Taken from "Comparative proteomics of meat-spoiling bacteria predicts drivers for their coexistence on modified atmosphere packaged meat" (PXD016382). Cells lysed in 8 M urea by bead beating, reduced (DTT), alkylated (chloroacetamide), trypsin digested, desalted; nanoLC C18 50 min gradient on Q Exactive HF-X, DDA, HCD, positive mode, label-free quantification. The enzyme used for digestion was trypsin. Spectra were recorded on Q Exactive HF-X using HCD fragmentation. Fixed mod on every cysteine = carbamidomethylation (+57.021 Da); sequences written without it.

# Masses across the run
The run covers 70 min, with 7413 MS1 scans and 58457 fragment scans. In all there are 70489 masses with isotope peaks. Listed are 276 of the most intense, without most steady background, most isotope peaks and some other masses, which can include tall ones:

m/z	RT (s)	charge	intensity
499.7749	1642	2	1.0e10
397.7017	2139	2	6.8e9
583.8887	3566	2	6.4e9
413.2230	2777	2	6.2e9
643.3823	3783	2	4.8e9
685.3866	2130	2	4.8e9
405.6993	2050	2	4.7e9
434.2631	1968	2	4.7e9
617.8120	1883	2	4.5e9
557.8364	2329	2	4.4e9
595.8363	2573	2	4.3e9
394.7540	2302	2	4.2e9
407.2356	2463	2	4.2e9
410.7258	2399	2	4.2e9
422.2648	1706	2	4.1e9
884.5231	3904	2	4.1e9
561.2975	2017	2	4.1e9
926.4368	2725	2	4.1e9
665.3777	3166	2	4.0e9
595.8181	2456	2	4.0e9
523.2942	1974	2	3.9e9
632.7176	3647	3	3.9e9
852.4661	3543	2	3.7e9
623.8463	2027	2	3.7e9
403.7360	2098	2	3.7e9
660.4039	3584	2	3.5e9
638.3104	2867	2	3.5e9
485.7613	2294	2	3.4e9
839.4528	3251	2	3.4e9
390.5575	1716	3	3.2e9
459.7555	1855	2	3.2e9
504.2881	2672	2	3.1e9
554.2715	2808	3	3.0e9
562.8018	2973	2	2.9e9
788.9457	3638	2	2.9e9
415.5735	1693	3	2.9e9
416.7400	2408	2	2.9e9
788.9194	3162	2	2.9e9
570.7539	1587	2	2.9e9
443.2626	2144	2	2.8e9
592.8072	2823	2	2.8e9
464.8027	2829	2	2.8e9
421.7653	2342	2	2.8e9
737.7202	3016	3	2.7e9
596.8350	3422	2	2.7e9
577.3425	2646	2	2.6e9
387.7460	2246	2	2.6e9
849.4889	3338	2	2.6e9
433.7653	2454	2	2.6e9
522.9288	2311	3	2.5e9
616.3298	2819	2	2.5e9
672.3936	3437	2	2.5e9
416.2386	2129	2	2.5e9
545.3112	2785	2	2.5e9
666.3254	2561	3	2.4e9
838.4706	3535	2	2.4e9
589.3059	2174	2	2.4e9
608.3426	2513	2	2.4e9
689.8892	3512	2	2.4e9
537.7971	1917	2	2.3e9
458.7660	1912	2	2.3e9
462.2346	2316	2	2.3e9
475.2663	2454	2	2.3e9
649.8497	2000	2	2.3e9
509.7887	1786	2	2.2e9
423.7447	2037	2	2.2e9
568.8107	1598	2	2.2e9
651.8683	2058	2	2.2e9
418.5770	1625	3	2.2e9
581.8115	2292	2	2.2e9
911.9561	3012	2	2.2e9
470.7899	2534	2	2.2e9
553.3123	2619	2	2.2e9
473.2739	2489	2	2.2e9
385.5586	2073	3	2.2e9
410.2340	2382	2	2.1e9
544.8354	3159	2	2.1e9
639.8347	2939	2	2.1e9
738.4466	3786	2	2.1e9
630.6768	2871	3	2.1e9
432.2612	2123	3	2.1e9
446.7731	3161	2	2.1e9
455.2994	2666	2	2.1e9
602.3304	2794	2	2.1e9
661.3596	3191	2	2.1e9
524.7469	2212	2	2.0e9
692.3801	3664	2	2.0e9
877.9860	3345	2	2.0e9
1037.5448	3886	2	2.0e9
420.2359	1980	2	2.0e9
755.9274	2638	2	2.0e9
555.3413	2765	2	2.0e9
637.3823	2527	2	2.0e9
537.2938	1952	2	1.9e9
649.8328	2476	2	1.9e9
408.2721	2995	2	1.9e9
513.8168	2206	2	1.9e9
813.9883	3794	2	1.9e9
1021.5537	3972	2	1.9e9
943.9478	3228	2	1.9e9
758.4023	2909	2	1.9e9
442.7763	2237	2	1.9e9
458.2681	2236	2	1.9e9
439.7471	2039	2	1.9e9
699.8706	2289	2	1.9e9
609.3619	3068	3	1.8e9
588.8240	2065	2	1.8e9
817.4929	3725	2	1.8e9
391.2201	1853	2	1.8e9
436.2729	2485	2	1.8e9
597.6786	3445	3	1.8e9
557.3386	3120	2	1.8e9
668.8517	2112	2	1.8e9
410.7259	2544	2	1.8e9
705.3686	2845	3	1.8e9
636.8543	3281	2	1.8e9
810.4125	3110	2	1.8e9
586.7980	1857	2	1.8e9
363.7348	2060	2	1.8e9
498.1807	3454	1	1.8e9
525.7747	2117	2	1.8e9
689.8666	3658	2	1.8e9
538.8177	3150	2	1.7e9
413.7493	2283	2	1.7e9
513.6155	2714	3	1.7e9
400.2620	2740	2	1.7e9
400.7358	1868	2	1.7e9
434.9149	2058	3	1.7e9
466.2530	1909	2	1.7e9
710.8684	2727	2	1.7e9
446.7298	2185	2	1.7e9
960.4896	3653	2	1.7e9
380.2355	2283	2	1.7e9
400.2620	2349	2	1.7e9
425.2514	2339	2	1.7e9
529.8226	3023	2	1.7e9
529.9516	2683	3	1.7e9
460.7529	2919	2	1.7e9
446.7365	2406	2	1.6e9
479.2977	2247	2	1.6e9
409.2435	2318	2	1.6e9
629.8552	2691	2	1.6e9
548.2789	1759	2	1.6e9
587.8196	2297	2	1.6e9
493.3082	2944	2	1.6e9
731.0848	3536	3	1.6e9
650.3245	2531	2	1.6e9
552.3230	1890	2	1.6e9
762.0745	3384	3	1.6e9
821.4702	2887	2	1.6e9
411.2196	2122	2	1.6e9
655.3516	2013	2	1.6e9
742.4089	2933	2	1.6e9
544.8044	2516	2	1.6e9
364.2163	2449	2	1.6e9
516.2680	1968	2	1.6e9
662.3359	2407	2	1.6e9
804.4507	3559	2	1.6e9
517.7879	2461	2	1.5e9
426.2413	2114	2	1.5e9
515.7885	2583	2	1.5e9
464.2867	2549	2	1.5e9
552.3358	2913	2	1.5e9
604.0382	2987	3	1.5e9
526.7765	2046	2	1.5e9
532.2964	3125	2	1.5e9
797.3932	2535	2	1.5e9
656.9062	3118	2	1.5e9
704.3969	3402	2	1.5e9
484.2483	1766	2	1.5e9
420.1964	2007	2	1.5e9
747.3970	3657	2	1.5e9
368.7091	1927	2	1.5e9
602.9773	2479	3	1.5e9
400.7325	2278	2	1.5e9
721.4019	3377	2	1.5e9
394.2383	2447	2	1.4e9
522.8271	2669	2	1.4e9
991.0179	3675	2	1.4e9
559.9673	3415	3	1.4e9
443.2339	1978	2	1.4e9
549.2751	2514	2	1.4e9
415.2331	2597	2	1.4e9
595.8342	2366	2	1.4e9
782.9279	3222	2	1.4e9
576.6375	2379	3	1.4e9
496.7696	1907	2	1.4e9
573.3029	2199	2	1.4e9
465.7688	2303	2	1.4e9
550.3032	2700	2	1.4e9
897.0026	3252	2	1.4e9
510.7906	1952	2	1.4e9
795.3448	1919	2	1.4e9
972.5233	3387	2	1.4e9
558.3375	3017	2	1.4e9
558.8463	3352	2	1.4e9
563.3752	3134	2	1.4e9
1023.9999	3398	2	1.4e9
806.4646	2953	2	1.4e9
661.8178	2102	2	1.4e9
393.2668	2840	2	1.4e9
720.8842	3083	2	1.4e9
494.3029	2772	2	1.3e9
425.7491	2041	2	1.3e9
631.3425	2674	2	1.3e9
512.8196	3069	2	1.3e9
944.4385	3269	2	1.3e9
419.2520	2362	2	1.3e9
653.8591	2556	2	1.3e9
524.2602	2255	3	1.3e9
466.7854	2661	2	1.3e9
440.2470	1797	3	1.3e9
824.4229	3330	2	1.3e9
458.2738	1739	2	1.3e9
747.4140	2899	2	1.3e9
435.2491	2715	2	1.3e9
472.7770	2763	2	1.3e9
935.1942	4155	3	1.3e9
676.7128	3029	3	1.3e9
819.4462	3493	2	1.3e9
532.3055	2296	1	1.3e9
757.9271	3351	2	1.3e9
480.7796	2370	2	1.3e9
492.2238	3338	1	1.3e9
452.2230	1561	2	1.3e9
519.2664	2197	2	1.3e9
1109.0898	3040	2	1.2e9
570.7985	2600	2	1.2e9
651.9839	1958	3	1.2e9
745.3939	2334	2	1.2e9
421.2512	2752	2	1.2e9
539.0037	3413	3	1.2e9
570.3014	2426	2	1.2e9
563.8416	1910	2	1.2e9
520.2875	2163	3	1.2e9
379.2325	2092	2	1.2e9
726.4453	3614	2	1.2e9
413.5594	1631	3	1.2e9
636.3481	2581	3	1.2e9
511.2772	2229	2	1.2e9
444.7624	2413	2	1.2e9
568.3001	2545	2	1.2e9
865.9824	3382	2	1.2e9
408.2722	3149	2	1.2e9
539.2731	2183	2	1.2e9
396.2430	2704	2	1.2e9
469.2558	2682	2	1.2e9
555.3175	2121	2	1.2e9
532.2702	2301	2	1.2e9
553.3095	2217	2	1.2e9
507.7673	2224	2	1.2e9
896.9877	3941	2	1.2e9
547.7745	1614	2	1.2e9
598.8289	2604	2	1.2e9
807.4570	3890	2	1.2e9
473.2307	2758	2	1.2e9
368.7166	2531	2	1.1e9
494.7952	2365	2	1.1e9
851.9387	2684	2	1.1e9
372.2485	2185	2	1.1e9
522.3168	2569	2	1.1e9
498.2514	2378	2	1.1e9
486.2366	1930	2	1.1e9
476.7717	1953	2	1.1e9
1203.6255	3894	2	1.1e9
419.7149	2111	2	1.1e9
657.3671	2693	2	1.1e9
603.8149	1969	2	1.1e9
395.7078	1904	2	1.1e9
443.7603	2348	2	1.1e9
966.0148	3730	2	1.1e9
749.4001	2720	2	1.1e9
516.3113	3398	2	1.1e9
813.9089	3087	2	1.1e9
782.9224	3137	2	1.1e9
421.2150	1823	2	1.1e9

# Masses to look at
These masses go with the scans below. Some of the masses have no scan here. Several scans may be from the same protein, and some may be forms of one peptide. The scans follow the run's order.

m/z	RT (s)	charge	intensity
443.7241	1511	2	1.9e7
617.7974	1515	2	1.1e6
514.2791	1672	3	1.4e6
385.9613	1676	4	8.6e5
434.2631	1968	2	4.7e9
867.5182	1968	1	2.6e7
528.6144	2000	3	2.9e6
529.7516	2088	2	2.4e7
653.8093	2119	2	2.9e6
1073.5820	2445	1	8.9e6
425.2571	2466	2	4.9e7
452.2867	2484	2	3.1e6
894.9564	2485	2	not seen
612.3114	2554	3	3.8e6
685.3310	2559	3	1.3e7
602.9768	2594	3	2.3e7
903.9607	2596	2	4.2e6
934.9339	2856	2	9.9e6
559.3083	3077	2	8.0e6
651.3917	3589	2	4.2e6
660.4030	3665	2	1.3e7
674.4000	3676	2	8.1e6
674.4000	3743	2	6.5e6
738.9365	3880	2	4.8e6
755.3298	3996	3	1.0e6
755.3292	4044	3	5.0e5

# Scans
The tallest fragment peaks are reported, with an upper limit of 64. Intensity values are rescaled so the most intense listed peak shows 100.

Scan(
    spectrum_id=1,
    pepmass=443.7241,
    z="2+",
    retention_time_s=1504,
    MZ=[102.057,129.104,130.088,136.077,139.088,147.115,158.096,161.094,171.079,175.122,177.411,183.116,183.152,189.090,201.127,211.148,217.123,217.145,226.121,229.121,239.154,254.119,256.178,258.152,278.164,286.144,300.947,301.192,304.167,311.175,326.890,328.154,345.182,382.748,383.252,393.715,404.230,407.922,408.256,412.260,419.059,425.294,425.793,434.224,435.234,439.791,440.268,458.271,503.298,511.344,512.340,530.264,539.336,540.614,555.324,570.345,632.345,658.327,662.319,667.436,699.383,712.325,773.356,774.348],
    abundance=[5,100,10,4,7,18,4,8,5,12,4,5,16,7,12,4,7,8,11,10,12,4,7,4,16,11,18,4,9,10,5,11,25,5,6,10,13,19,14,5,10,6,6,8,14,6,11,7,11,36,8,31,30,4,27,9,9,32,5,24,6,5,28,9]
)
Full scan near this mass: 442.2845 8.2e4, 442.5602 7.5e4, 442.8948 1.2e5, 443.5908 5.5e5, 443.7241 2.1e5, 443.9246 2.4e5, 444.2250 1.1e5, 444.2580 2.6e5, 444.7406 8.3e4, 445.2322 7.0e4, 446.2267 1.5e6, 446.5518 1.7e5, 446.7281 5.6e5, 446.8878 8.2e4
Best hit: IDGAPEER (0.98)
Marked peaks: 175.122 -> y1+; 304.167 -> y2+; 530.264 -> y4+; 658.327 -> y6+; 773.356 -> y7+; 229.121 -> b2+; 286.144 -> b3+; 712.325 -> b7+; 158.096 -> y1-NH3+; 201.127 -> a2+; 258.152 -> a3+; 102.057 -> imm(E)

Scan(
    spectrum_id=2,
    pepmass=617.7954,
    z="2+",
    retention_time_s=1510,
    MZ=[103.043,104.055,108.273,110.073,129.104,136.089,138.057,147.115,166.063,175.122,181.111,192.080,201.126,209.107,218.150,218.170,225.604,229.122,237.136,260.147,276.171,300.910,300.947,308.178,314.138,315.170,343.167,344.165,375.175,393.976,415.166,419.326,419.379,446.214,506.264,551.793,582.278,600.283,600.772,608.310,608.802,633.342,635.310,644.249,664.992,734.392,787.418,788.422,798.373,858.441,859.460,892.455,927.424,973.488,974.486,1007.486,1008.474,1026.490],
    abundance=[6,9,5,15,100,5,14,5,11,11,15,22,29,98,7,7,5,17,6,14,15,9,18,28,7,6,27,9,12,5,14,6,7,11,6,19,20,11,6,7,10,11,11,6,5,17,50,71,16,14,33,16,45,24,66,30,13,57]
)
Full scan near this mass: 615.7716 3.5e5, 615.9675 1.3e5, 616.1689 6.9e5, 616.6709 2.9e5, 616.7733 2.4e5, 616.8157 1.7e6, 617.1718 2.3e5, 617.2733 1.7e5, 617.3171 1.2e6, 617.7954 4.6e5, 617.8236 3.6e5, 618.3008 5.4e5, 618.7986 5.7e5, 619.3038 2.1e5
Best hit: AHVEYETETR (0.99)
Marked peaks: 175.122 -> y1+; 276.171 -> y2+; 506.264 -> y4+; 635.310 -> y5+; 798.373 -> y6+; 927.424 -> y7+; 1026.490 -> y8+; 582.278 -> y9++; 209.107 -> b2+; 308.178 -> b3+; 600.283 -> b5+; 1008.474 -> y8-H2O+; 181.111 -> a2+; 110.073 -> imm(H)

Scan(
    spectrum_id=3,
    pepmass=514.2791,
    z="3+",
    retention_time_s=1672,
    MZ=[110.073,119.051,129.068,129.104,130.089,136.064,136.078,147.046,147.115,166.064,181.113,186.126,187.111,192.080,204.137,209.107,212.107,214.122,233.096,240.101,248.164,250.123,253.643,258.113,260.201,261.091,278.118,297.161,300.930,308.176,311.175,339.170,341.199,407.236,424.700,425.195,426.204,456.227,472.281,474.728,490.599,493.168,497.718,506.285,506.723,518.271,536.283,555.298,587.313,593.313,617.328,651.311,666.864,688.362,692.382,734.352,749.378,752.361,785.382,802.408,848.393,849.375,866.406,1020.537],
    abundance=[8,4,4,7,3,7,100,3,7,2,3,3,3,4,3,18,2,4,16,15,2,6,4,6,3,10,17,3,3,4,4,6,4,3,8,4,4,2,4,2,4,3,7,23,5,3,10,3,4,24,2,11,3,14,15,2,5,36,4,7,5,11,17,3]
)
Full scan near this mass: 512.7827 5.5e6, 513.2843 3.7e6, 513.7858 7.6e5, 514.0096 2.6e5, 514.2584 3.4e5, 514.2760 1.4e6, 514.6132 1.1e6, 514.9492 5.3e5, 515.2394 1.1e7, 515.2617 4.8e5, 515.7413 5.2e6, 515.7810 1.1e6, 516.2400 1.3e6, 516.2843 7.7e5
Best hit: AHVNVGTIGHVDHGK (0.90)
Marked peaks: 147.115 -> y1+; 204.137 -> y2+; 341.199 -> y3+; 456.227 -> y4+; 555.298 -> y5+; 749.378 -> y7+; 1020.537 -> y10+; 617.328 -> y12++; 666.864 -> y13++; 490.599 -> y14+++; 209.107 -> b2+; 308.176 -> b3+; 129.104 -> y1-H2O+; 130.089 -> y1-NH3+; 186.126 -> y2-H2O+; 187.111 -> y2-NH3+; 181.113 -> a2+; 110.073 -> imm(H)
Looks chimeric with: YNTDEM(ox)IK (2+), giving 260.201 -> y2+; 278.118 -> b2+; 407.236 -> y3+; 536.283 -> y4+; 651.311 -> y5+; 752.361 -> y6+; 866.406 -> y7+

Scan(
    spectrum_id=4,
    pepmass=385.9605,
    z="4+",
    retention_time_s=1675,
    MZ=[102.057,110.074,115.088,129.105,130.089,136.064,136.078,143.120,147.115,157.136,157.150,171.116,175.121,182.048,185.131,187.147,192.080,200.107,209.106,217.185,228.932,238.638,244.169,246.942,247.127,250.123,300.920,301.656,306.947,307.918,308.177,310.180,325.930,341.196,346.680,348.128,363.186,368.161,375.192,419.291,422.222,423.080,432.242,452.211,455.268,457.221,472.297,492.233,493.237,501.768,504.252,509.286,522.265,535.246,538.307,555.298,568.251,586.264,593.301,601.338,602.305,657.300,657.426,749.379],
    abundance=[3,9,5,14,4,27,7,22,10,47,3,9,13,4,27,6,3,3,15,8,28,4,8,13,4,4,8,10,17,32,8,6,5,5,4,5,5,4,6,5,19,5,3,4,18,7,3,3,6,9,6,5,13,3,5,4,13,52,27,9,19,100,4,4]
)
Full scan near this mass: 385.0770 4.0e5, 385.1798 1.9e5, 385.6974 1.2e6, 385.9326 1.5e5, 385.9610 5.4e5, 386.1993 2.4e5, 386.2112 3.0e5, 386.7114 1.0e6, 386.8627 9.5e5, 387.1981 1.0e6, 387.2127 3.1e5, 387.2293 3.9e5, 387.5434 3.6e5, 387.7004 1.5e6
Same neutral mass as scan 3, at another charge and at about the same time. Shared peaks include that scan's b2+, b3+, y1+, y3+, y5+ and y7+.
Best hit: AHVNVGTIGHVDHGK (0.90)
Marked peaks: 147.115 -> y1+; 341.196 -> y3+; 555.298 -> y5+; 346.680 -> y6++; 749.379 -> y7+; 375.192 -> y7++; 209.106 -> b2+; 308.177 -> b3+; 422.222 -> b4+; 129.105 -> y1-H2O+; 130.089 -> y1-NH3+; 501.768 -> y10-H2O++; 110.074 -> imm(H)

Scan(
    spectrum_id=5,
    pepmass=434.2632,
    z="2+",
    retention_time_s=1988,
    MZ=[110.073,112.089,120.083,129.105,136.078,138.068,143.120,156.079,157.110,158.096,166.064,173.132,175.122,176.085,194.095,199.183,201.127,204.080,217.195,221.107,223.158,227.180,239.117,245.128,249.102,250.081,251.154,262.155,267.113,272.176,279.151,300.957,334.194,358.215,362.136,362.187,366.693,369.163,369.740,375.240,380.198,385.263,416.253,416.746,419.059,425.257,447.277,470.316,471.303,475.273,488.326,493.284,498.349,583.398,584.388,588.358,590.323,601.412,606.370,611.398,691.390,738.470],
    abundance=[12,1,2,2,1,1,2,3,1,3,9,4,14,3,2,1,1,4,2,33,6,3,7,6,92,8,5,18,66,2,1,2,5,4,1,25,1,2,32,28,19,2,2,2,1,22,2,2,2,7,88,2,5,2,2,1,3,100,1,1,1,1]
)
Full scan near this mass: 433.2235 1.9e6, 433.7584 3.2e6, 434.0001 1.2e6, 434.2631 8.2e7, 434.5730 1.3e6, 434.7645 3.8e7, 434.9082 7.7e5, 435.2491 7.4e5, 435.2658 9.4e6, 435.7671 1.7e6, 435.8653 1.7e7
Best hit: EHILLSR (0.99)
Marked peaks: 175.122 -> y1+; 262.155 -> y2+; 375.240 -> y3+; 488.326 -> y4+; 601.412 -> y5+; 738.470 -> y6+; 369.740 -> y6++; 267.113 -> b2+; 380.198 -> b3+; 493.284 -> b4+; 606.370 -> b5+; 157.110 -> y1-H2O+; 158.096 -> y1-NH3+; 245.128 -> y2-NH3+; 358.215 -> y3-NH3+; 470.316 -> y4-H2O+; 471.303 -> y4-NH3+; 583.398 -> y5-H2O+; 584.388 -> y5-NH3+; 249.102 -> b2-H2O+; 362.187 -> b3-H2O+; 475.273 -> b4-H2O+; 588.358 -> b5-H2O+; 239.117 -> a2+; 425.257 -> prec-H2O++; 173.132 -> internal-LS-CO; 199.183 -> internal-IL-CO; 201.127 -> internal-LS; 223.158 -> internal-HI-CO; 227.180 -> internal-IL; 251.154 -> internal-HI; 110.073 -> imm(H); 112.089 -> imm(R-NH3)

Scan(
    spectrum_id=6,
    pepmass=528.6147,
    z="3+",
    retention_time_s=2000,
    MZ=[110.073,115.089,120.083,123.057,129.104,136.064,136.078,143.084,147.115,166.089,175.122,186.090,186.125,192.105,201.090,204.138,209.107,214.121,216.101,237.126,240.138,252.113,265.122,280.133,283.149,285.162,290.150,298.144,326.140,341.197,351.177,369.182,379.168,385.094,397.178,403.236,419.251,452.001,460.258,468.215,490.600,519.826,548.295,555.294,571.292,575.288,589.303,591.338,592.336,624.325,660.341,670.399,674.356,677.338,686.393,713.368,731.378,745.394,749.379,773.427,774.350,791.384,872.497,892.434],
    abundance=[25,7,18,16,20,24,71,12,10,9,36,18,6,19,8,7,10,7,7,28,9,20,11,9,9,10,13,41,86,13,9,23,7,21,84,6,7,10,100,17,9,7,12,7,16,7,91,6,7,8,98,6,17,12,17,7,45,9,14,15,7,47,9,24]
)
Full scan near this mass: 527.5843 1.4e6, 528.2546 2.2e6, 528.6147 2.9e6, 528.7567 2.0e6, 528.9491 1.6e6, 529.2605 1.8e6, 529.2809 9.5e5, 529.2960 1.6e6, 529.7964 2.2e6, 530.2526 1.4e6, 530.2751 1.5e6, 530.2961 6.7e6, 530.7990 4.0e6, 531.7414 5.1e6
Best hit: (carb)-AHVNVGTIGHVDHGK (0.35) or none of these (0.65)
Marked peaks: 147.115 -> y1+; 204.138 -> y2+; 341.197 -> y3+; 555.294 -> y5+; 749.379 -> y7+; 490.600 -> y14+++; 252.113 -> b2+; 351.177 -> b3+; 129.104 -> y1-H2O+; 186.125 -> y2-H2O+; 674.356 -> y6-H2O+; 731.378 -> y7-H2O+; 110.073 -> imm(H)

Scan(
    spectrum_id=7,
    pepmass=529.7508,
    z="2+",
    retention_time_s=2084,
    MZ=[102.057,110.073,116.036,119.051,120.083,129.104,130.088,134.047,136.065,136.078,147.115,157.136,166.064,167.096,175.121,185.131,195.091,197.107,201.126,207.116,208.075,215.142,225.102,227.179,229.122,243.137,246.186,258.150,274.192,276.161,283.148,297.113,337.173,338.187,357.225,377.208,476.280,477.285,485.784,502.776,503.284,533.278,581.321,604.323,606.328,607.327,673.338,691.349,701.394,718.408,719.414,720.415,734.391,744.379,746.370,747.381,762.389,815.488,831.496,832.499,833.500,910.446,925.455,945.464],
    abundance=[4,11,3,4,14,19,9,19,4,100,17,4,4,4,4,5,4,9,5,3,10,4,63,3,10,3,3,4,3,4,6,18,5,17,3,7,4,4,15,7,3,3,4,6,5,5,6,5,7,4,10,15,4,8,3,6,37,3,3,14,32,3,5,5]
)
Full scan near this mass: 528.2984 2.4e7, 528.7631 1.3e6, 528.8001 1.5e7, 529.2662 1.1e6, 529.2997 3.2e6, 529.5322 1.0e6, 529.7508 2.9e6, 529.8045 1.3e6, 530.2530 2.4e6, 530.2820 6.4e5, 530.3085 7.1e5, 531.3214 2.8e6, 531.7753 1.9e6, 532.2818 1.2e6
Best hit: KGFAEASAYD (0.75) or none of these (0.25)
Marked peaks: 134.047 -> y1+; 297.113 -> y2+; 533.278 -> b5+; 604.323 -> b6+; 691.349 -> b7+; 762.389 -> b8+; 925.455 -> b9+; 116.036 -> y1-H2O+; 673.338 -> b7-H2O+; 337.173 -> b7-H2O++; 744.379 -> b8-H2O+; 734.391 -> a8+; 102.057 -> imm(E); 120.083 -> imm(F); 136.078 -> imm(Y)

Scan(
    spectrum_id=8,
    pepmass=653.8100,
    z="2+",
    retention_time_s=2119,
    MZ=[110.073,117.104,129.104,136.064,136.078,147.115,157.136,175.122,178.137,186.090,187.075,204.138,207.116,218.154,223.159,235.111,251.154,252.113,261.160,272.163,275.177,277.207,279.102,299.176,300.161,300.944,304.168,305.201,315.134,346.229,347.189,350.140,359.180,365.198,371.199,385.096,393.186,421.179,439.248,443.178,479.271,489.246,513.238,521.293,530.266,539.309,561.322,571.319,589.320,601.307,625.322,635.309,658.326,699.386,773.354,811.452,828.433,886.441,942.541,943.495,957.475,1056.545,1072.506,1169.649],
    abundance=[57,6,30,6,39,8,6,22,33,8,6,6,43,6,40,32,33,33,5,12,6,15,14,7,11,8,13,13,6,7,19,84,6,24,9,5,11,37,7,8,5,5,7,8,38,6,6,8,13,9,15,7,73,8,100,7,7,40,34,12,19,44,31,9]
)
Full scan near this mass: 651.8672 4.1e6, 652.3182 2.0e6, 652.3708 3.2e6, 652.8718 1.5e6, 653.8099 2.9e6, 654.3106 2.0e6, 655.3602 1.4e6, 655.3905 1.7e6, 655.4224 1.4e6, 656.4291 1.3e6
Compared with scan 1, the neutral mass is about 420.17 Da heavier. The peaks in common include that scan's y1+, y2+, y4+, y6+ and y7+.
Best hit: AYDAIDGAPEER (0.99)
Marked peaks: 175.122 -> y1+; 304.168 -> y2+; 530.266 -> y4+; 601.307 -> y5+; 658.326 -> y6+; 773.354 -> y7+; 886.441 -> y8+; 957.475 -> y9+; 1072.506 -> y10+; 235.111 -> b2+; 350.140 -> b3+; 421.179 -> b4+; 513.238 -> y4-NH3+; 207.116 -> a2+; 187.075 -> internal-DA; 279.102 -> internal-YD; 300.161 -> internal-DAI; 136.078 -> imm(Y)

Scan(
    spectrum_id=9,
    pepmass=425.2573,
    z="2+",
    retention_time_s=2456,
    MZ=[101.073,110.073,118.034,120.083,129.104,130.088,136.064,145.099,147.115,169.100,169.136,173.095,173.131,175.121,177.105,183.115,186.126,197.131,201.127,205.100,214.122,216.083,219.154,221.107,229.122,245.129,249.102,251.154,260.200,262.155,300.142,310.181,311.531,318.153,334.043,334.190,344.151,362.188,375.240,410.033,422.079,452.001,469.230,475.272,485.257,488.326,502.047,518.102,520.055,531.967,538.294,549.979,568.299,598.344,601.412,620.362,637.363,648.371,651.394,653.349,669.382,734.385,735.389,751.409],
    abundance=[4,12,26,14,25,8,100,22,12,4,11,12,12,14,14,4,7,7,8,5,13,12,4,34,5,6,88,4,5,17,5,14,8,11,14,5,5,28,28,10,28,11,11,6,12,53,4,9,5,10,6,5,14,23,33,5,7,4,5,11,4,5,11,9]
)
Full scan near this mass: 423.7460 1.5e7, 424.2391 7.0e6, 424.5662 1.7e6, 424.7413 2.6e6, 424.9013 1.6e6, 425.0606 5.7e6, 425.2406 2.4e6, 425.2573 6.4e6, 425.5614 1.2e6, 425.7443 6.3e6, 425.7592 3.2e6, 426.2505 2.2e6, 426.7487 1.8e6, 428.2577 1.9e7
Relative to scan 5, the neutral mass is about 18.01 Da lighter. The peaks in common include scan 5's y1+, y2+, y3+, y4+ and y5+. Moved by the same mass: that scan's b2+ to 249.102, b3+ to 362.188, b4+ to 475.272.
Best hit: (pyro)-EHILLSR (0.70) or none of these (0.30)
Marked peaks: 175.121 -> y1+; 262.155 -> y2+; 375.240 -> y3+; 488.326 -> y4+; 601.412 -> y5+; 249.102 -> b2+; 362.188 -> b3+; 475.272 -> b4+; 245.129 -> y2-NH3+; 221.107 -> a2+; 334.190 -> a3+; 110.073 -> imm(H)

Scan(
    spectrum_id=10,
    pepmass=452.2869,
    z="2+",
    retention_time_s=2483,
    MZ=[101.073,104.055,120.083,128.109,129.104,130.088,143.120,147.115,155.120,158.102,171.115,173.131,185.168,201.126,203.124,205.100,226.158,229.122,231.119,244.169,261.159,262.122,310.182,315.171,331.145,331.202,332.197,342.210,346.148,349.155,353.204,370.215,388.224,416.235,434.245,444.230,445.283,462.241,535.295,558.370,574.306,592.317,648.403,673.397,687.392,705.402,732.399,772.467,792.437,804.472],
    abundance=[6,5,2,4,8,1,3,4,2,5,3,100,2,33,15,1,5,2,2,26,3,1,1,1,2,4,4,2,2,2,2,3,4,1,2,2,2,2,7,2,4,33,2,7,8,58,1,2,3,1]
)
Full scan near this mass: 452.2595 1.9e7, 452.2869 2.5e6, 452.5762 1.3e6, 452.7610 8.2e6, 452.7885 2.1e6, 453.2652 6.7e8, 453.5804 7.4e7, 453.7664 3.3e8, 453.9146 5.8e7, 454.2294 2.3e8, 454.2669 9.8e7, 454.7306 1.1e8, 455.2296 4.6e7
Best hit: AAITTVLSK (0.30) or none of these (0.70)
Marked peaks: 147.115 -> y1+; 648.403 -> y6+; 130.088 -> y1-NH3+

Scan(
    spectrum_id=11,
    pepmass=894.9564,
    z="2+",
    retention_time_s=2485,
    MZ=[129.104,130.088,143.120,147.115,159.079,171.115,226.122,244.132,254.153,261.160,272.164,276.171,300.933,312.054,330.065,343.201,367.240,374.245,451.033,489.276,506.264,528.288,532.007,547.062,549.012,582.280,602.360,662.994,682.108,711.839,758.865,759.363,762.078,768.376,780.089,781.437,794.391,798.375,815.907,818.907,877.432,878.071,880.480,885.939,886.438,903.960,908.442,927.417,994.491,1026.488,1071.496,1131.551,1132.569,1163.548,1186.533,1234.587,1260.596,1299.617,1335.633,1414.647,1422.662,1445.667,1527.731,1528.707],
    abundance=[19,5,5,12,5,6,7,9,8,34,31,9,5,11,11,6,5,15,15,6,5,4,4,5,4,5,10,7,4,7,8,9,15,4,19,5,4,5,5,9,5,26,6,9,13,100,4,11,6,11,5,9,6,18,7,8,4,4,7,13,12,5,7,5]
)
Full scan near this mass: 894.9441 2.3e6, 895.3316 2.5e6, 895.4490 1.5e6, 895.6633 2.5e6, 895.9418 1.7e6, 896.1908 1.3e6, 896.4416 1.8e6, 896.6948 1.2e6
Against scan 2, this peptide measures about 554.32 Da heavier. Shared peaks include that scan's y2+, y4+, y6+, y7+, y8+ and y9++.
Best hit: GIT(-h2o)ISTAHVEYETETR (0.55) or GITIS(-h2o)TAHVEYETETR (0.10) or none of these (0.35)
The peaks do not settle the modification site.
Marked peaks (first sequence): 276.171 -> y2+; 506.264 -> y4+; 798.375 -> y6+; 927.417 -> y7+; 1026.488 -> y8+; 1163.548 -> y9+; 582.280 -> y9++; 1234.587 -> y10+; 1335.633 -> y11+; 1422.662 -> y12+; 711.839 -> y12++; 768.376 -> y13++; 171.115 -> b2+; 254.153 -> b3+; 367.240 -> b4+; 143.120 -> a2+; 886.438 -> prec-NH3++

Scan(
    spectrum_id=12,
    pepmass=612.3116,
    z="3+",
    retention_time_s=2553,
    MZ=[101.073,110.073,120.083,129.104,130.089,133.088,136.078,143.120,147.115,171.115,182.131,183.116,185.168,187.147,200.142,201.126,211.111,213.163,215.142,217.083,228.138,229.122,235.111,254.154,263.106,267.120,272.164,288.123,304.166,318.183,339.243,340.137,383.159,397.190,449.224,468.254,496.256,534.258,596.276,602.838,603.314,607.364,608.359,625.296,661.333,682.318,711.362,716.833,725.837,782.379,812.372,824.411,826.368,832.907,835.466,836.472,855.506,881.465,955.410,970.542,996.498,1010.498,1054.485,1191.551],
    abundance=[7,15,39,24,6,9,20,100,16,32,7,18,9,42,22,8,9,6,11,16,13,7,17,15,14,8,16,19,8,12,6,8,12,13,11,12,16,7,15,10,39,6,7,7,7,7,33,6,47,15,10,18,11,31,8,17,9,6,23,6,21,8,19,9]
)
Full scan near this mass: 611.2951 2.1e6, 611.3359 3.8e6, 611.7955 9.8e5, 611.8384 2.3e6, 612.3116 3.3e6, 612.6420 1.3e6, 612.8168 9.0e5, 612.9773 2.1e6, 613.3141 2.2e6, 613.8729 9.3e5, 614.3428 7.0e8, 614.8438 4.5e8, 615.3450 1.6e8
Best hit: GITISTAHVEYETET(fo)R (0.80) or GITISTAHVEYET(fo)ETR (0.05)
The peaks do not settle the modification site.
Marked peaks (first sequence): 304.166 -> y2+; 534.258 -> y4+; 826.368 -> y6+; 955.410 -> y7+; 1054.485 -> y8+; 1191.551 -> y9+; 596.276 -> y9++; 682.318 -> y11++; 725.837 -> y12++; 782.379 -> y13++; 832.907 -> y14++; 171.115 -> b2+; 272.164 -> b3+; 716.833 -> y12-H2O++; 254.154 -> b3-H2O+; 143.120 -> a2+; 183.116 -> internal-IS-H2O; 187.147 -> internal-IT-CO; 201.126 -> internal-IS; 211.111 -> internal-VE-H2O; 215.142 -> internal-IT; 229.122 -> internal-VE; 397.190 -> internal-STAH; 110.073 -> imm(H); 136.078 -> imm(Y)

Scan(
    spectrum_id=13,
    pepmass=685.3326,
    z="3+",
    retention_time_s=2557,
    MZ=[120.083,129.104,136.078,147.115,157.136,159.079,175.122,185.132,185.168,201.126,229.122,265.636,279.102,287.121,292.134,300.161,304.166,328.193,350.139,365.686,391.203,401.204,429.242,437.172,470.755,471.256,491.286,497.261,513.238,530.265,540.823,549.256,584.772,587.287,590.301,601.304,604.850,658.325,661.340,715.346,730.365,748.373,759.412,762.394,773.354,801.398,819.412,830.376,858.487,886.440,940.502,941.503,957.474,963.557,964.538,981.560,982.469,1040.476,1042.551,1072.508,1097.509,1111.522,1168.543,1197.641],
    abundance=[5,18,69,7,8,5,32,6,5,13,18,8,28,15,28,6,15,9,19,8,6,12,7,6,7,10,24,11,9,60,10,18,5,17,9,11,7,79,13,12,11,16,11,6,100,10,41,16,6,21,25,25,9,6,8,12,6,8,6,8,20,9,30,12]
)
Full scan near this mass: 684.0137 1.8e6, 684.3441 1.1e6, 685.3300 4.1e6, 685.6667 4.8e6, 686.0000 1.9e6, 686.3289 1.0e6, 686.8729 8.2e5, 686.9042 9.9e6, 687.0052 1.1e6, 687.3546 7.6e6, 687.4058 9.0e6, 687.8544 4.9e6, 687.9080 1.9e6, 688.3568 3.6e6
Best hit: unknown

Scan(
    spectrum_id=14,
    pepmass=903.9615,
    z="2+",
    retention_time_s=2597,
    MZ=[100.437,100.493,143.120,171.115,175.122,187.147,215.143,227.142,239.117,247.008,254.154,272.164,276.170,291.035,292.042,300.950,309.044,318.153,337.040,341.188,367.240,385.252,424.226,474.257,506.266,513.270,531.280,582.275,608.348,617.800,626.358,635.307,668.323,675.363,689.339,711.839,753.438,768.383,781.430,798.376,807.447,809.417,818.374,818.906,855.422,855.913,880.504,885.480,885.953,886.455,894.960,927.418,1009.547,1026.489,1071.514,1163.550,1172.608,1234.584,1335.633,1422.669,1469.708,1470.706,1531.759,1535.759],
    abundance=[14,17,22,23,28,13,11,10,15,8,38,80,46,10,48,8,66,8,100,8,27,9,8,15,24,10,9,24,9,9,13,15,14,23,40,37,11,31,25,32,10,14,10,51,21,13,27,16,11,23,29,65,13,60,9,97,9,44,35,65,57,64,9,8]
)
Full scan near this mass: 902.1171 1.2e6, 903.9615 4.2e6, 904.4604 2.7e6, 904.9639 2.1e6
Compared with scan 2, the neutral mass is about 572.33 Da heavier. Shared peaks include scan 2's y1+, y2+, y4+, y5+, y6+, y7+, y8+ and y9++. Shifted by that mass: scan 2's b2+ to 781.430 (b8+ here), b3+ to 880.504 (b9+ here), b5+ to 1172.608 (b11+ here).
Best hit: GITISTAHVEYETETR (0.99)
Marked peaks: 175.122 -> y1+; 276.170 -> y2+; 506.266 -> y4+; 635.307 -> y5+; 798.376 -> y6+; 927.418 -> y7+; 1026.489 -> y8+; 1163.550 -> y9+; 582.275 -> y9++; 1234.584 -> y10+; 617.800 -> y10++; 1335.633 -> y11+; 668.323 -> y11++; 1422.669 -> y12+; 711.839 -> y12++; 1535.759 -> y13+; 768.383 -> y13++; 818.906 -> y14++; 171.115 -> b2+; 272.164 -> b3+; 385.252 -> b4+; 781.430 -> b8+; 880.504 -> b9+; 1009.547 -> b10+; 1172.608 -> b11+; 1531.759 -> b14+; 254.154 -> b3-H2O+; 367.240 -> b4-H2O+; 626.358 -> b7-H2O+; 143.120 -> a2+; 753.438 -> a8+; 894.960 -> prec-H2O++; 187.147 -> internal-IT-CO; 215.143 -> internal-IT

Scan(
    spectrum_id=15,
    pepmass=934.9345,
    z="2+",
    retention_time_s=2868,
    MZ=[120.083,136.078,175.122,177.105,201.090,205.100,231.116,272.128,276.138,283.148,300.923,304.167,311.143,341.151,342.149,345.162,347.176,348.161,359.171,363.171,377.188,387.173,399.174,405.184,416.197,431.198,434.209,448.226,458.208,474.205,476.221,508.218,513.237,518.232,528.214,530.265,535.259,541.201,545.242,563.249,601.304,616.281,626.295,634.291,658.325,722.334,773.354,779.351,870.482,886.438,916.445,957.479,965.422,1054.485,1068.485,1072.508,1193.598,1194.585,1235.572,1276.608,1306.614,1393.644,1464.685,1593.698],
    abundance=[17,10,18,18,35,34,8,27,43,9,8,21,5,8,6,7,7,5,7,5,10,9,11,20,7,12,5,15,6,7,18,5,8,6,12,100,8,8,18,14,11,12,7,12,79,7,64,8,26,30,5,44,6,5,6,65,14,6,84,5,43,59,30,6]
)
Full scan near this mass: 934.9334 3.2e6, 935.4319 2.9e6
Compared with scan 8, this peptide measures about 562.25 Da heavier. Recurring here: scan 8's y2+, y4+, y5+, y6+, y7+, y8+, y9+ and y10+.
Best hit: GFAEASAYDAIDGAPEER (0.99)
Marked peaks: 175.122 -> y1+; 304.167 -> y2+; 530.265 -> y4+; 601.304 -> y5+; 658.325 -> y6+; 773.354 -> y7+; 886.438 -> y8+; 957.479 -> y9+; 1072.508 -> y10+; 1235.572 -> y11+; 1306.614 -> y12+; 1393.644 -> y13+; 1464.685 -> y14+; 205.100 -> b2+; 276.138 -> b3+; 405.184 -> b4+; 476.221 -> b5+; 563.249 -> b6+; 634.291 -> b7+; 513.237 -> y4-NH3+; 387.173 -> b4-H2O+; 458.208 -> b5-H2O+; 545.242 -> b6-H2O+; 616.281 -> b7-H2O+; 779.351 -> b8-H2O+; 965.422 -> b10-H2O+; 177.105 -> a2+; 377.188 -> a4+; 448.226 -> a5+; 535.259 -> a6+; 201.090 -> internal-AE; 272.128 -> internal-AEA; 341.151 -> internal-DGAP; 348.161 -> internal-FAE; 120.083 -> imm(F); 136.078 -> imm(Y)

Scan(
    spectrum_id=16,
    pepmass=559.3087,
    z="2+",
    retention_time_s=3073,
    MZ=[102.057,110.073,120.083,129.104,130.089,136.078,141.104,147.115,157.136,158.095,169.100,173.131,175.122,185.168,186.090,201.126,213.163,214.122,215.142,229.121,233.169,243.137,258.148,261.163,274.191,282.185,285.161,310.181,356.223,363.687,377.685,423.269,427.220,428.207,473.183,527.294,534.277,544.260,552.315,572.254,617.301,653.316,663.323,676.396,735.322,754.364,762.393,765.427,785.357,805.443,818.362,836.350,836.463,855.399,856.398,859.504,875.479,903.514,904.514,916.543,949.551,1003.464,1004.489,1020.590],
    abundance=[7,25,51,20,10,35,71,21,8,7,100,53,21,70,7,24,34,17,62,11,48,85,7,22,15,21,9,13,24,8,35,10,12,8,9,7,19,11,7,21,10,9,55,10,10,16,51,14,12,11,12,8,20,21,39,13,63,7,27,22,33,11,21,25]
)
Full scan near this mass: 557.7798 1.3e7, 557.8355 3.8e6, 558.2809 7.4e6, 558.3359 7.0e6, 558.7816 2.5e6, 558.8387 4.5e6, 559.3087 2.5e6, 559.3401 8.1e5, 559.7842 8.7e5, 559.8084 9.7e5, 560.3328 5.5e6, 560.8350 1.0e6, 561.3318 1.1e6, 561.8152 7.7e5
Best hit: LELVEMEVR (0.70) or IELVEMEVR (0.30)
Leucine and isoleucine cannot be told apart here.
Marked peaks (first sequence): 175.122 -> y1+; 274.191 -> y2+; 534.277 -> y4+; 663.323 -> y5+; 762.393 -> y6+; 875.479 -> y7+; 243.137 -> b2+; 356.223 -> b3+; 158.095 -> y1-NH3+; 215.142 -> a2+; 102.057 -> imm(E)

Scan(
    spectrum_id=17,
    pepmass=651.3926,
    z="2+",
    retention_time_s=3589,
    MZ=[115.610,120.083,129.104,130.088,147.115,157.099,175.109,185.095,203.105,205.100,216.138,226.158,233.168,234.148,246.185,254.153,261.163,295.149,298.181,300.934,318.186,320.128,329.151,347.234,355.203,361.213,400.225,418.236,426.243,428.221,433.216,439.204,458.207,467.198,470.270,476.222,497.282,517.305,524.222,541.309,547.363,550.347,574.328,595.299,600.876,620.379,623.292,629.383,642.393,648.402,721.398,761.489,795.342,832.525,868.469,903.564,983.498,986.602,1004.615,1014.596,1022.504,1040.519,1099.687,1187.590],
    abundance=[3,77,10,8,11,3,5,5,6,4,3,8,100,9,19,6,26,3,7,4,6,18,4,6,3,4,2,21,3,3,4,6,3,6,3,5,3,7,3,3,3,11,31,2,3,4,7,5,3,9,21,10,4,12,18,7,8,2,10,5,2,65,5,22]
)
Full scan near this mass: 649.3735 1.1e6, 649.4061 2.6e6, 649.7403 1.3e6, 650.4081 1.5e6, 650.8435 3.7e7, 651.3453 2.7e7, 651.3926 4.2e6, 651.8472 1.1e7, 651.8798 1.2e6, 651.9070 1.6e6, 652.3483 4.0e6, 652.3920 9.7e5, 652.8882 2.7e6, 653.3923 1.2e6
Best hit: TTLT(-h2o)AAITTVLSK (0.65) or none of these (0.35)
Marked peaks: 147.115 -> y1+; 234.148 -> y2+; 347.234 -> y3+; 648.402 -> y6+; 761.489 -> y7+; 832.525 -> y8+; 903.564 -> y9+; 986.602 -> y10+; 1099.687 -> y11+; 550.347 -> y11++; 600.876 -> y12++; 203.105 -> b2+; 470.270 -> b5+; 541.309 -> b6+; 129.104 -> y1-H2O+; 130.088 -> y1-NH3+; 216.138 -> y2-H2O+; 185.095 -> b2-H2O+; 298.181 -> b3-H2O+; 175.109 -> a2+; 642.393 -> prec-H2O++

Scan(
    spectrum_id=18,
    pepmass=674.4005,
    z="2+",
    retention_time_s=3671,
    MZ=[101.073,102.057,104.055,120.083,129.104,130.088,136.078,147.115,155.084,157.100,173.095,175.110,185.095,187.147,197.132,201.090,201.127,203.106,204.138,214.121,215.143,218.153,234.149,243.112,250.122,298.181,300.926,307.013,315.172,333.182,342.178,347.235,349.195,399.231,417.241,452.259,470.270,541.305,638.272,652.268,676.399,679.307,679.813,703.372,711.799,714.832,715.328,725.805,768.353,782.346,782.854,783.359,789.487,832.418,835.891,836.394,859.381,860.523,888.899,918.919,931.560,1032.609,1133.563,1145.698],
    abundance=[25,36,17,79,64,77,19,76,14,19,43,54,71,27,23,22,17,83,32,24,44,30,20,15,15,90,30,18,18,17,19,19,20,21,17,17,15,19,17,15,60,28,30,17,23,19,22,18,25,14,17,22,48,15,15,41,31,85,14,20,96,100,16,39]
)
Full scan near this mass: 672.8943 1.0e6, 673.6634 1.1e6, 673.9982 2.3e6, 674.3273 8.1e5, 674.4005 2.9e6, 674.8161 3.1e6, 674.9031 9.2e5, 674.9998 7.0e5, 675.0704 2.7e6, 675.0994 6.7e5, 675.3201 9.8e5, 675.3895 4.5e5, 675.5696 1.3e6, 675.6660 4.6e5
Best hit: TTLTAAITT(fo)VLSK (0.45) or TTLTAAIT(fo)TVLSK (0.45)
The peaks do not settle the modification site.
Marked peaks (first sequence): 147.115 -> y1+; 234.149 -> y2+; 347.235 -> y3+; 676.399 -> y6+; 789.487 -> y7+; 860.523 -> y8+; 931.560 -> y9+; 1032.609 -> y10+; 1145.698 -> y11+; 203.106 -> b2+; 417.241 -> b4+; 129.104 -> y1-H2O+; 130.088 -> y1-NH3+; 185.095 -> b2-H2O+; 298.181 -> b3-H2O+; 399.231 -> b4-H2O+; 470.270 -> b5-H2O+; 541.305 -> b6-H2O+; 175.110 -> a2+; 155.084 -> internal-TA-H2O; 173.095 -> internal-TA; 187.147 -> internal-TL-CO; 197.132 -> internal-TL-H2O; 201.127 -> internal-LS; 215.143 -> internal-TL

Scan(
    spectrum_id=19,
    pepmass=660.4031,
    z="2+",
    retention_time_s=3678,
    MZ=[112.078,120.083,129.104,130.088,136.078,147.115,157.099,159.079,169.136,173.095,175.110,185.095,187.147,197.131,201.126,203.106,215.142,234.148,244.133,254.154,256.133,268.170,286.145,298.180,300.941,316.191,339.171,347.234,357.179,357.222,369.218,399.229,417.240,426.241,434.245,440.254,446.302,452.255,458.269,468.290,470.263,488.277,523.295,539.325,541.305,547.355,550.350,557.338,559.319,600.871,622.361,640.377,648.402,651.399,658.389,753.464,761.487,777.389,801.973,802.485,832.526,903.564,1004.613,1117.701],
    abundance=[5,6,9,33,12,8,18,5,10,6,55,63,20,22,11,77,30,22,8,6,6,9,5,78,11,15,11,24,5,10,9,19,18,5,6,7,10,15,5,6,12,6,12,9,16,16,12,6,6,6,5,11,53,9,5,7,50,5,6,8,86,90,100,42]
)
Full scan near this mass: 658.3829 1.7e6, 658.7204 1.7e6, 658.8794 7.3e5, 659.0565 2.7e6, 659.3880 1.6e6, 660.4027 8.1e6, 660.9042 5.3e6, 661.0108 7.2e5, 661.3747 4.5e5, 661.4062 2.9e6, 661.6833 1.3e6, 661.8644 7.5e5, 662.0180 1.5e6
Best hit: TTLTAAITTVLSK (0.99)
Marked peaks: 147.115 -> y1+; 234.148 -> y2+; 347.234 -> y3+; 446.302 -> y4+; 547.355 -> y5+; 648.402 -> y6+; 761.487 -> y7+; 832.526 -> y8+; 903.564 -> y9+; 1004.613 -> y10+; 1117.701 -> y11+; 203.106 -> b2+; 316.191 -> b3+; 417.240 -> b4+; 488.277 -> b5+; 559.319 -> b6+; 129.104 -> y1-H2O+; 130.088 -> y1-NH3+; 550.350 -> y11-H2O++; 600.871 -> y12-H2O++; 185.095 -> b2-H2O+; 298.180 -> b3-H2O+; 399.229 -> b4-H2O+; 470.263 -> b5-H2O+; 541.305 -> b6-H2O+; 175.110 -> a2+; 651.399 -> prec-H2O++; 173.095 -> internal-TA; 187.147 -> internal-TL-CO; 197.131 -> internal-TL-H2O; 201.126 -> internal-TV; 215.142 -> internal-TL; 244.133 -> internal-TAA

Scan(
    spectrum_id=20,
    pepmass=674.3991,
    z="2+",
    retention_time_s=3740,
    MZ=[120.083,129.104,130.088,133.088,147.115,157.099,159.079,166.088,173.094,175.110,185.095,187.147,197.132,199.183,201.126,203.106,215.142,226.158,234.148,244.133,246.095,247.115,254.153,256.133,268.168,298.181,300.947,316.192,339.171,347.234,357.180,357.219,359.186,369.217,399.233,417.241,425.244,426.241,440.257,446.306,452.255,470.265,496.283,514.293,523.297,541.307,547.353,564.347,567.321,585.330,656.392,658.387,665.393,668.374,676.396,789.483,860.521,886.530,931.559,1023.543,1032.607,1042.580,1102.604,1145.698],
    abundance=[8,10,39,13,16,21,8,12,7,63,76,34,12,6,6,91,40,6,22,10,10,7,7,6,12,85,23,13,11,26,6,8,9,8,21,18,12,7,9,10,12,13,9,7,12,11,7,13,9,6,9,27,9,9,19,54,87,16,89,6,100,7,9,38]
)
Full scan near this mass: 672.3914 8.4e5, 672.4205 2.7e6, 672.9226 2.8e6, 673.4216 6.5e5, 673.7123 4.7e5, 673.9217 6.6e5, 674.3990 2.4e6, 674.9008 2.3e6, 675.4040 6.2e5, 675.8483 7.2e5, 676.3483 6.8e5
Compared with scan 19, the neutral mass is about 27.99 Da heavier. The peaks in common include that scan's b2+, b3+, b4+, y1+, y2+, y3+, y4+ and y5+. Shifted by that mass: scan 19's y6+ to 676.396, y7+ to 789.483, y8+ to 860.521, y9+ to 931.559, y10+ to 1032.607.
Best hit: TTLTAAIT(fo)TVLSK (0.85) or TTLTAAITT(fo)VLSK (0.05)
The peaks do not settle the modification site.
Marked peaks (first sequence): 147.115 -> y1+; 234.148 -> y2+; 347.234 -> y3+; 446.306 -> y4+; 547.353 -> y5+; 676.396 -> y6+; 789.483 -> y7+; 860.521 -> y8+; 931.559 -> y9+; 1032.607 -> y10+; 1145.698 -> y11+; 203.106 -> b2+; 316.192 -> b3+; 417.241 -> b4+; 129.104 -> y1-H2O+; 130.088 -> y1-NH3+; 658.387 -> y6-H2O+; 564.347 -> y11-H2O++; 185.095 -> b2-H2O+; 298.181 -> b3-H2O+; 399.233 -> b4-H2O+; 470.265 -> b5-H2O+; 541.307 -> b6-H2O+; 175.110 -> a2+; 665.393 -> prec-H2O++; 173.094 -> internal-TA; 187.147 -> internal-TL-CO; 197.132 -> internal-TL-H2O; 201.126 -> internal-TV; 215.142 -> internal-TL; 244.133 -> internal-TAA; 357.219 -> internal-LTAA

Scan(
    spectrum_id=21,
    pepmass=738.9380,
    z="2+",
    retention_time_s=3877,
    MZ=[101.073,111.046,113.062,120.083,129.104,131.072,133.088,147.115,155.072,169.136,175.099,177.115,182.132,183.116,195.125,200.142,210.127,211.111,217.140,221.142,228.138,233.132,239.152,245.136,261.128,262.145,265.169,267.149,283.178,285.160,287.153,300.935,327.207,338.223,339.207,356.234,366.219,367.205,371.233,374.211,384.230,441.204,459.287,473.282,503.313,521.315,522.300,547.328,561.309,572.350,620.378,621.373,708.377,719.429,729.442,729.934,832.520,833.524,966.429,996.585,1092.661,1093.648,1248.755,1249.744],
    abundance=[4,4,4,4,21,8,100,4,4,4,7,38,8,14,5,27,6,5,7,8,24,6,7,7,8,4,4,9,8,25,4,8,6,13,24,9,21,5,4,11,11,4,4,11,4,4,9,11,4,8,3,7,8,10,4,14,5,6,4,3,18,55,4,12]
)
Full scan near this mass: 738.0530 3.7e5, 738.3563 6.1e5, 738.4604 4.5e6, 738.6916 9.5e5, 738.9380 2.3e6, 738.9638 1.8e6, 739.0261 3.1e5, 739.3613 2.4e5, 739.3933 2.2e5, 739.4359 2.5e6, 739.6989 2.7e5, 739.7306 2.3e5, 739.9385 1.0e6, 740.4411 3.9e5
Best hit: QVGVPYIVVFLN(deam)K (0.98)
Marked peaks: 147.115 -> y1+; 262.145 -> y2+; 522.300 -> y4+; 621.373 -> y5+; 833.524 -> y7+; 996.585 -> y8+; 1093.648 -> y9+; 547.328 -> y9++; 1249.744 -> y11+; 228.138 -> b2+; 285.160 -> b3+; 384.230 -> b4+; 129.104 -> y1-H2O+; 210.127 -> b2-H2O+; 211.111 -> b2-NH3+; 267.149 -> b3-H2O+; 366.219 -> b4-H2O+; 367.205 -> b4-NH3+; 101.073 -> a1+; 200.142 -> a2+; 356.234 -> a4+; 729.934 -> prec-H2O++; 374.211 -> internal-PYI; 473.282 -> internal-VPYI; 572.350 -> internal-PYIVV; 719.429 -> internal-PYIVVF; 120.083 -> imm(F)

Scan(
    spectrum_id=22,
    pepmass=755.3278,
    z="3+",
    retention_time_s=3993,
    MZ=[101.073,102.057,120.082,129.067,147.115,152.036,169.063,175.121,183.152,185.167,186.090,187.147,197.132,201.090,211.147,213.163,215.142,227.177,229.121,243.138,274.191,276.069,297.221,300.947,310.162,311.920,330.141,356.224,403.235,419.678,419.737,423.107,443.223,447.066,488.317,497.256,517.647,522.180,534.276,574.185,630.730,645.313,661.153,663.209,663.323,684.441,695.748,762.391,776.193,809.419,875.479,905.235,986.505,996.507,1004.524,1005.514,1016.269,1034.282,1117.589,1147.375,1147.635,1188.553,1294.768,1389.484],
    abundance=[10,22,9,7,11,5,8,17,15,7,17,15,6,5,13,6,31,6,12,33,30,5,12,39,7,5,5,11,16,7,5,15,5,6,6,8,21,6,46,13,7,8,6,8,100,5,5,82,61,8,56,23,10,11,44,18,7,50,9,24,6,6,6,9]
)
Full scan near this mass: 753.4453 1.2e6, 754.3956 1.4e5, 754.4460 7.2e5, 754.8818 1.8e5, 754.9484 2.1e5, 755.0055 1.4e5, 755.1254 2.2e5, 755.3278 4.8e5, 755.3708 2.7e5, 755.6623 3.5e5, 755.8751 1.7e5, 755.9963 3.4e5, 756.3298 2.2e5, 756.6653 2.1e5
Best hit: CDM(ox)VDDEELLELVEMEVR with an aluminium ion in place of three protons (+23.958 Da); the site is not settled (0.90)
Marked peaks: 175.121 -> y1+; 274.191 -> y2+; 403.235 -> y3+; 534.276 -> y4+; 663.323 -> y5+; 762.391 -> y6+; 875.479 -> y7+; 1004.524 -> y8+; 276.069 -> b2+; 423.107 -> b3+; 522.180 -> b4+; 661.153 -> b5+; 776.193 -> b6+; 905.235 -> b7+; 1034.282 -> b8+; 1147.375 -> b9+; 1389.484 -> b11+; 645.313 -> y5-H2O+; 986.505 -> y8-H2O+; 1016.269 -> b8-H2O+; 185.167 -> internal-LV-CO; 213.163 -> internal-LV; 215.142 -> internal-EL-CO; 227.177 -> internal-LL; 229.121 -> internal-VE; 243.138 -> internal-EL; 356.224 -> internal-ELL; 102.057 -> imm(E)

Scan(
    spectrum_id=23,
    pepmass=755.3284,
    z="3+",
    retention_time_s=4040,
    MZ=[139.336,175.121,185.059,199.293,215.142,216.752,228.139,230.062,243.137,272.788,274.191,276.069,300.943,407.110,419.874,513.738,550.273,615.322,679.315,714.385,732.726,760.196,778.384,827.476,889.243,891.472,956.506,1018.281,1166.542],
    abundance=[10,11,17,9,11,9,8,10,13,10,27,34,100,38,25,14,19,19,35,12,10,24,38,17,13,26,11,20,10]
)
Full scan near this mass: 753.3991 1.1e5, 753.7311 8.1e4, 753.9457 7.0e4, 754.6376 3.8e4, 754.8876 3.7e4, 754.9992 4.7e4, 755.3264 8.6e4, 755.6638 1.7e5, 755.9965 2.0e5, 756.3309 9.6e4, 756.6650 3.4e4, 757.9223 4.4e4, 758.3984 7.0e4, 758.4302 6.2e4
The same precursor as scan 22. A modification may sit on another residue here, which would move the fragments between the two sites. Recurring here: scan 22's b2+, y1+ and y2+.
Best hit: CDMVDDEELLELVEM(ox)EVR + an aluminium ion in place of three protons (+23.958 Da) (site open) (0.90)
Marked peaks: 175.121 -> y1+; 274.191 -> y2+; 550.273 -> y4+; 679.315 -> y5+; 778.384 -> y6+; 891.472 -> y7+; 276.069 -> b2+; 407.110 -> b3+; 760.196 -> b6+; 889.243 -> b7+; 1018.281 -> b8+; 615.322 -> y5-CH4SO+; 714.385 -> y6-CH4SO+; 827.476 -> y7-CH4SO+; 215.142 -> internal-EL-CO; 243.137 -> internal-EL

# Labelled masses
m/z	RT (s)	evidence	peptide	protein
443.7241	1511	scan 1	IDGAPEER	tuf
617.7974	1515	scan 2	AHVEYETETR	tuf
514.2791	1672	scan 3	AHVNVGTIGHVDHGK	tuf
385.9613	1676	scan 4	AHVNVGTIGHVDHGK	tuf
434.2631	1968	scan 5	EHILLSR	tuf
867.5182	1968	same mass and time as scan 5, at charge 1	EHILLSR	tuf
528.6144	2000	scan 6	(carb)-AHVNVGTIGHVDHGK (only a guess)	tuf, if the peptide is right
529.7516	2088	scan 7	KGFAEASAYD (uncertain)	tuf, if the peptide is right
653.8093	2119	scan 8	AYDAIDGAPEER	tuf
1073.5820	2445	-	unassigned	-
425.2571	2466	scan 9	(pyro)-EHILLSR (uncertain)	tuf, if the peptide is right
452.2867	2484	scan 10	AAITTVLSK (only a guess)	tuf, if the peptide is right
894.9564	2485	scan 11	GIT(-h2o)ISTAHVEYETETR (uncertain)	tuf, if the peptide is right
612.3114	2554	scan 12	GITISTAHVEYETET(fo)R (site uncertain)	tuf
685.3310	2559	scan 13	unassigned	-
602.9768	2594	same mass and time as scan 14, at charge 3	GITISTAHVEYETETR	tuf
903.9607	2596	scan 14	GITISTAHVEYETETR	tuf
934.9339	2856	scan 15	GFAEASAYDAIDGAPEER	tuf
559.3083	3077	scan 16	LELVEMEVR (I or L uncertain)	tuf
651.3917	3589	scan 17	TTLT(-h2o)AAITTVLSK (uncertain)	tuf, if the peptide is right
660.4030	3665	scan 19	TTLTAAITTVLSK	tuf
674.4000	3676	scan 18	TTLTAAITT(fo)VLSK (site uncertain)	tuf
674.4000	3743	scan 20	TTLTAAIT(fo)TVLSK (site uncertain)	tuf
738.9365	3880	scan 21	QVGVPYIVVFLN(deam)K	tuf
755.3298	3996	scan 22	CDM(ox)VDDEELLELVEMEVR with an aluminium ion in place of three protons (+23.958 Da) (unlocalised)	tuf
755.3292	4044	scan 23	CDMVDDEELLELVEM(ox)EVR plus an aluminium ion in place of three protons (+23.958 Da), site not determined	tuf

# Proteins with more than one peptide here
- Scans 1, 2, 3, 4, 5, 8, 12, 14, 15, 16, 18, 19, 20, 21, 22 and 23: 11 peptides of Elongation factor Tu (tuf, A0A1D2KGU1). These scans cover residues 11-38, 40-57, 60-75 and 118-155 of its 394 residues. Scans 6, 7, 9, 10, 11 and 17 may belong here too.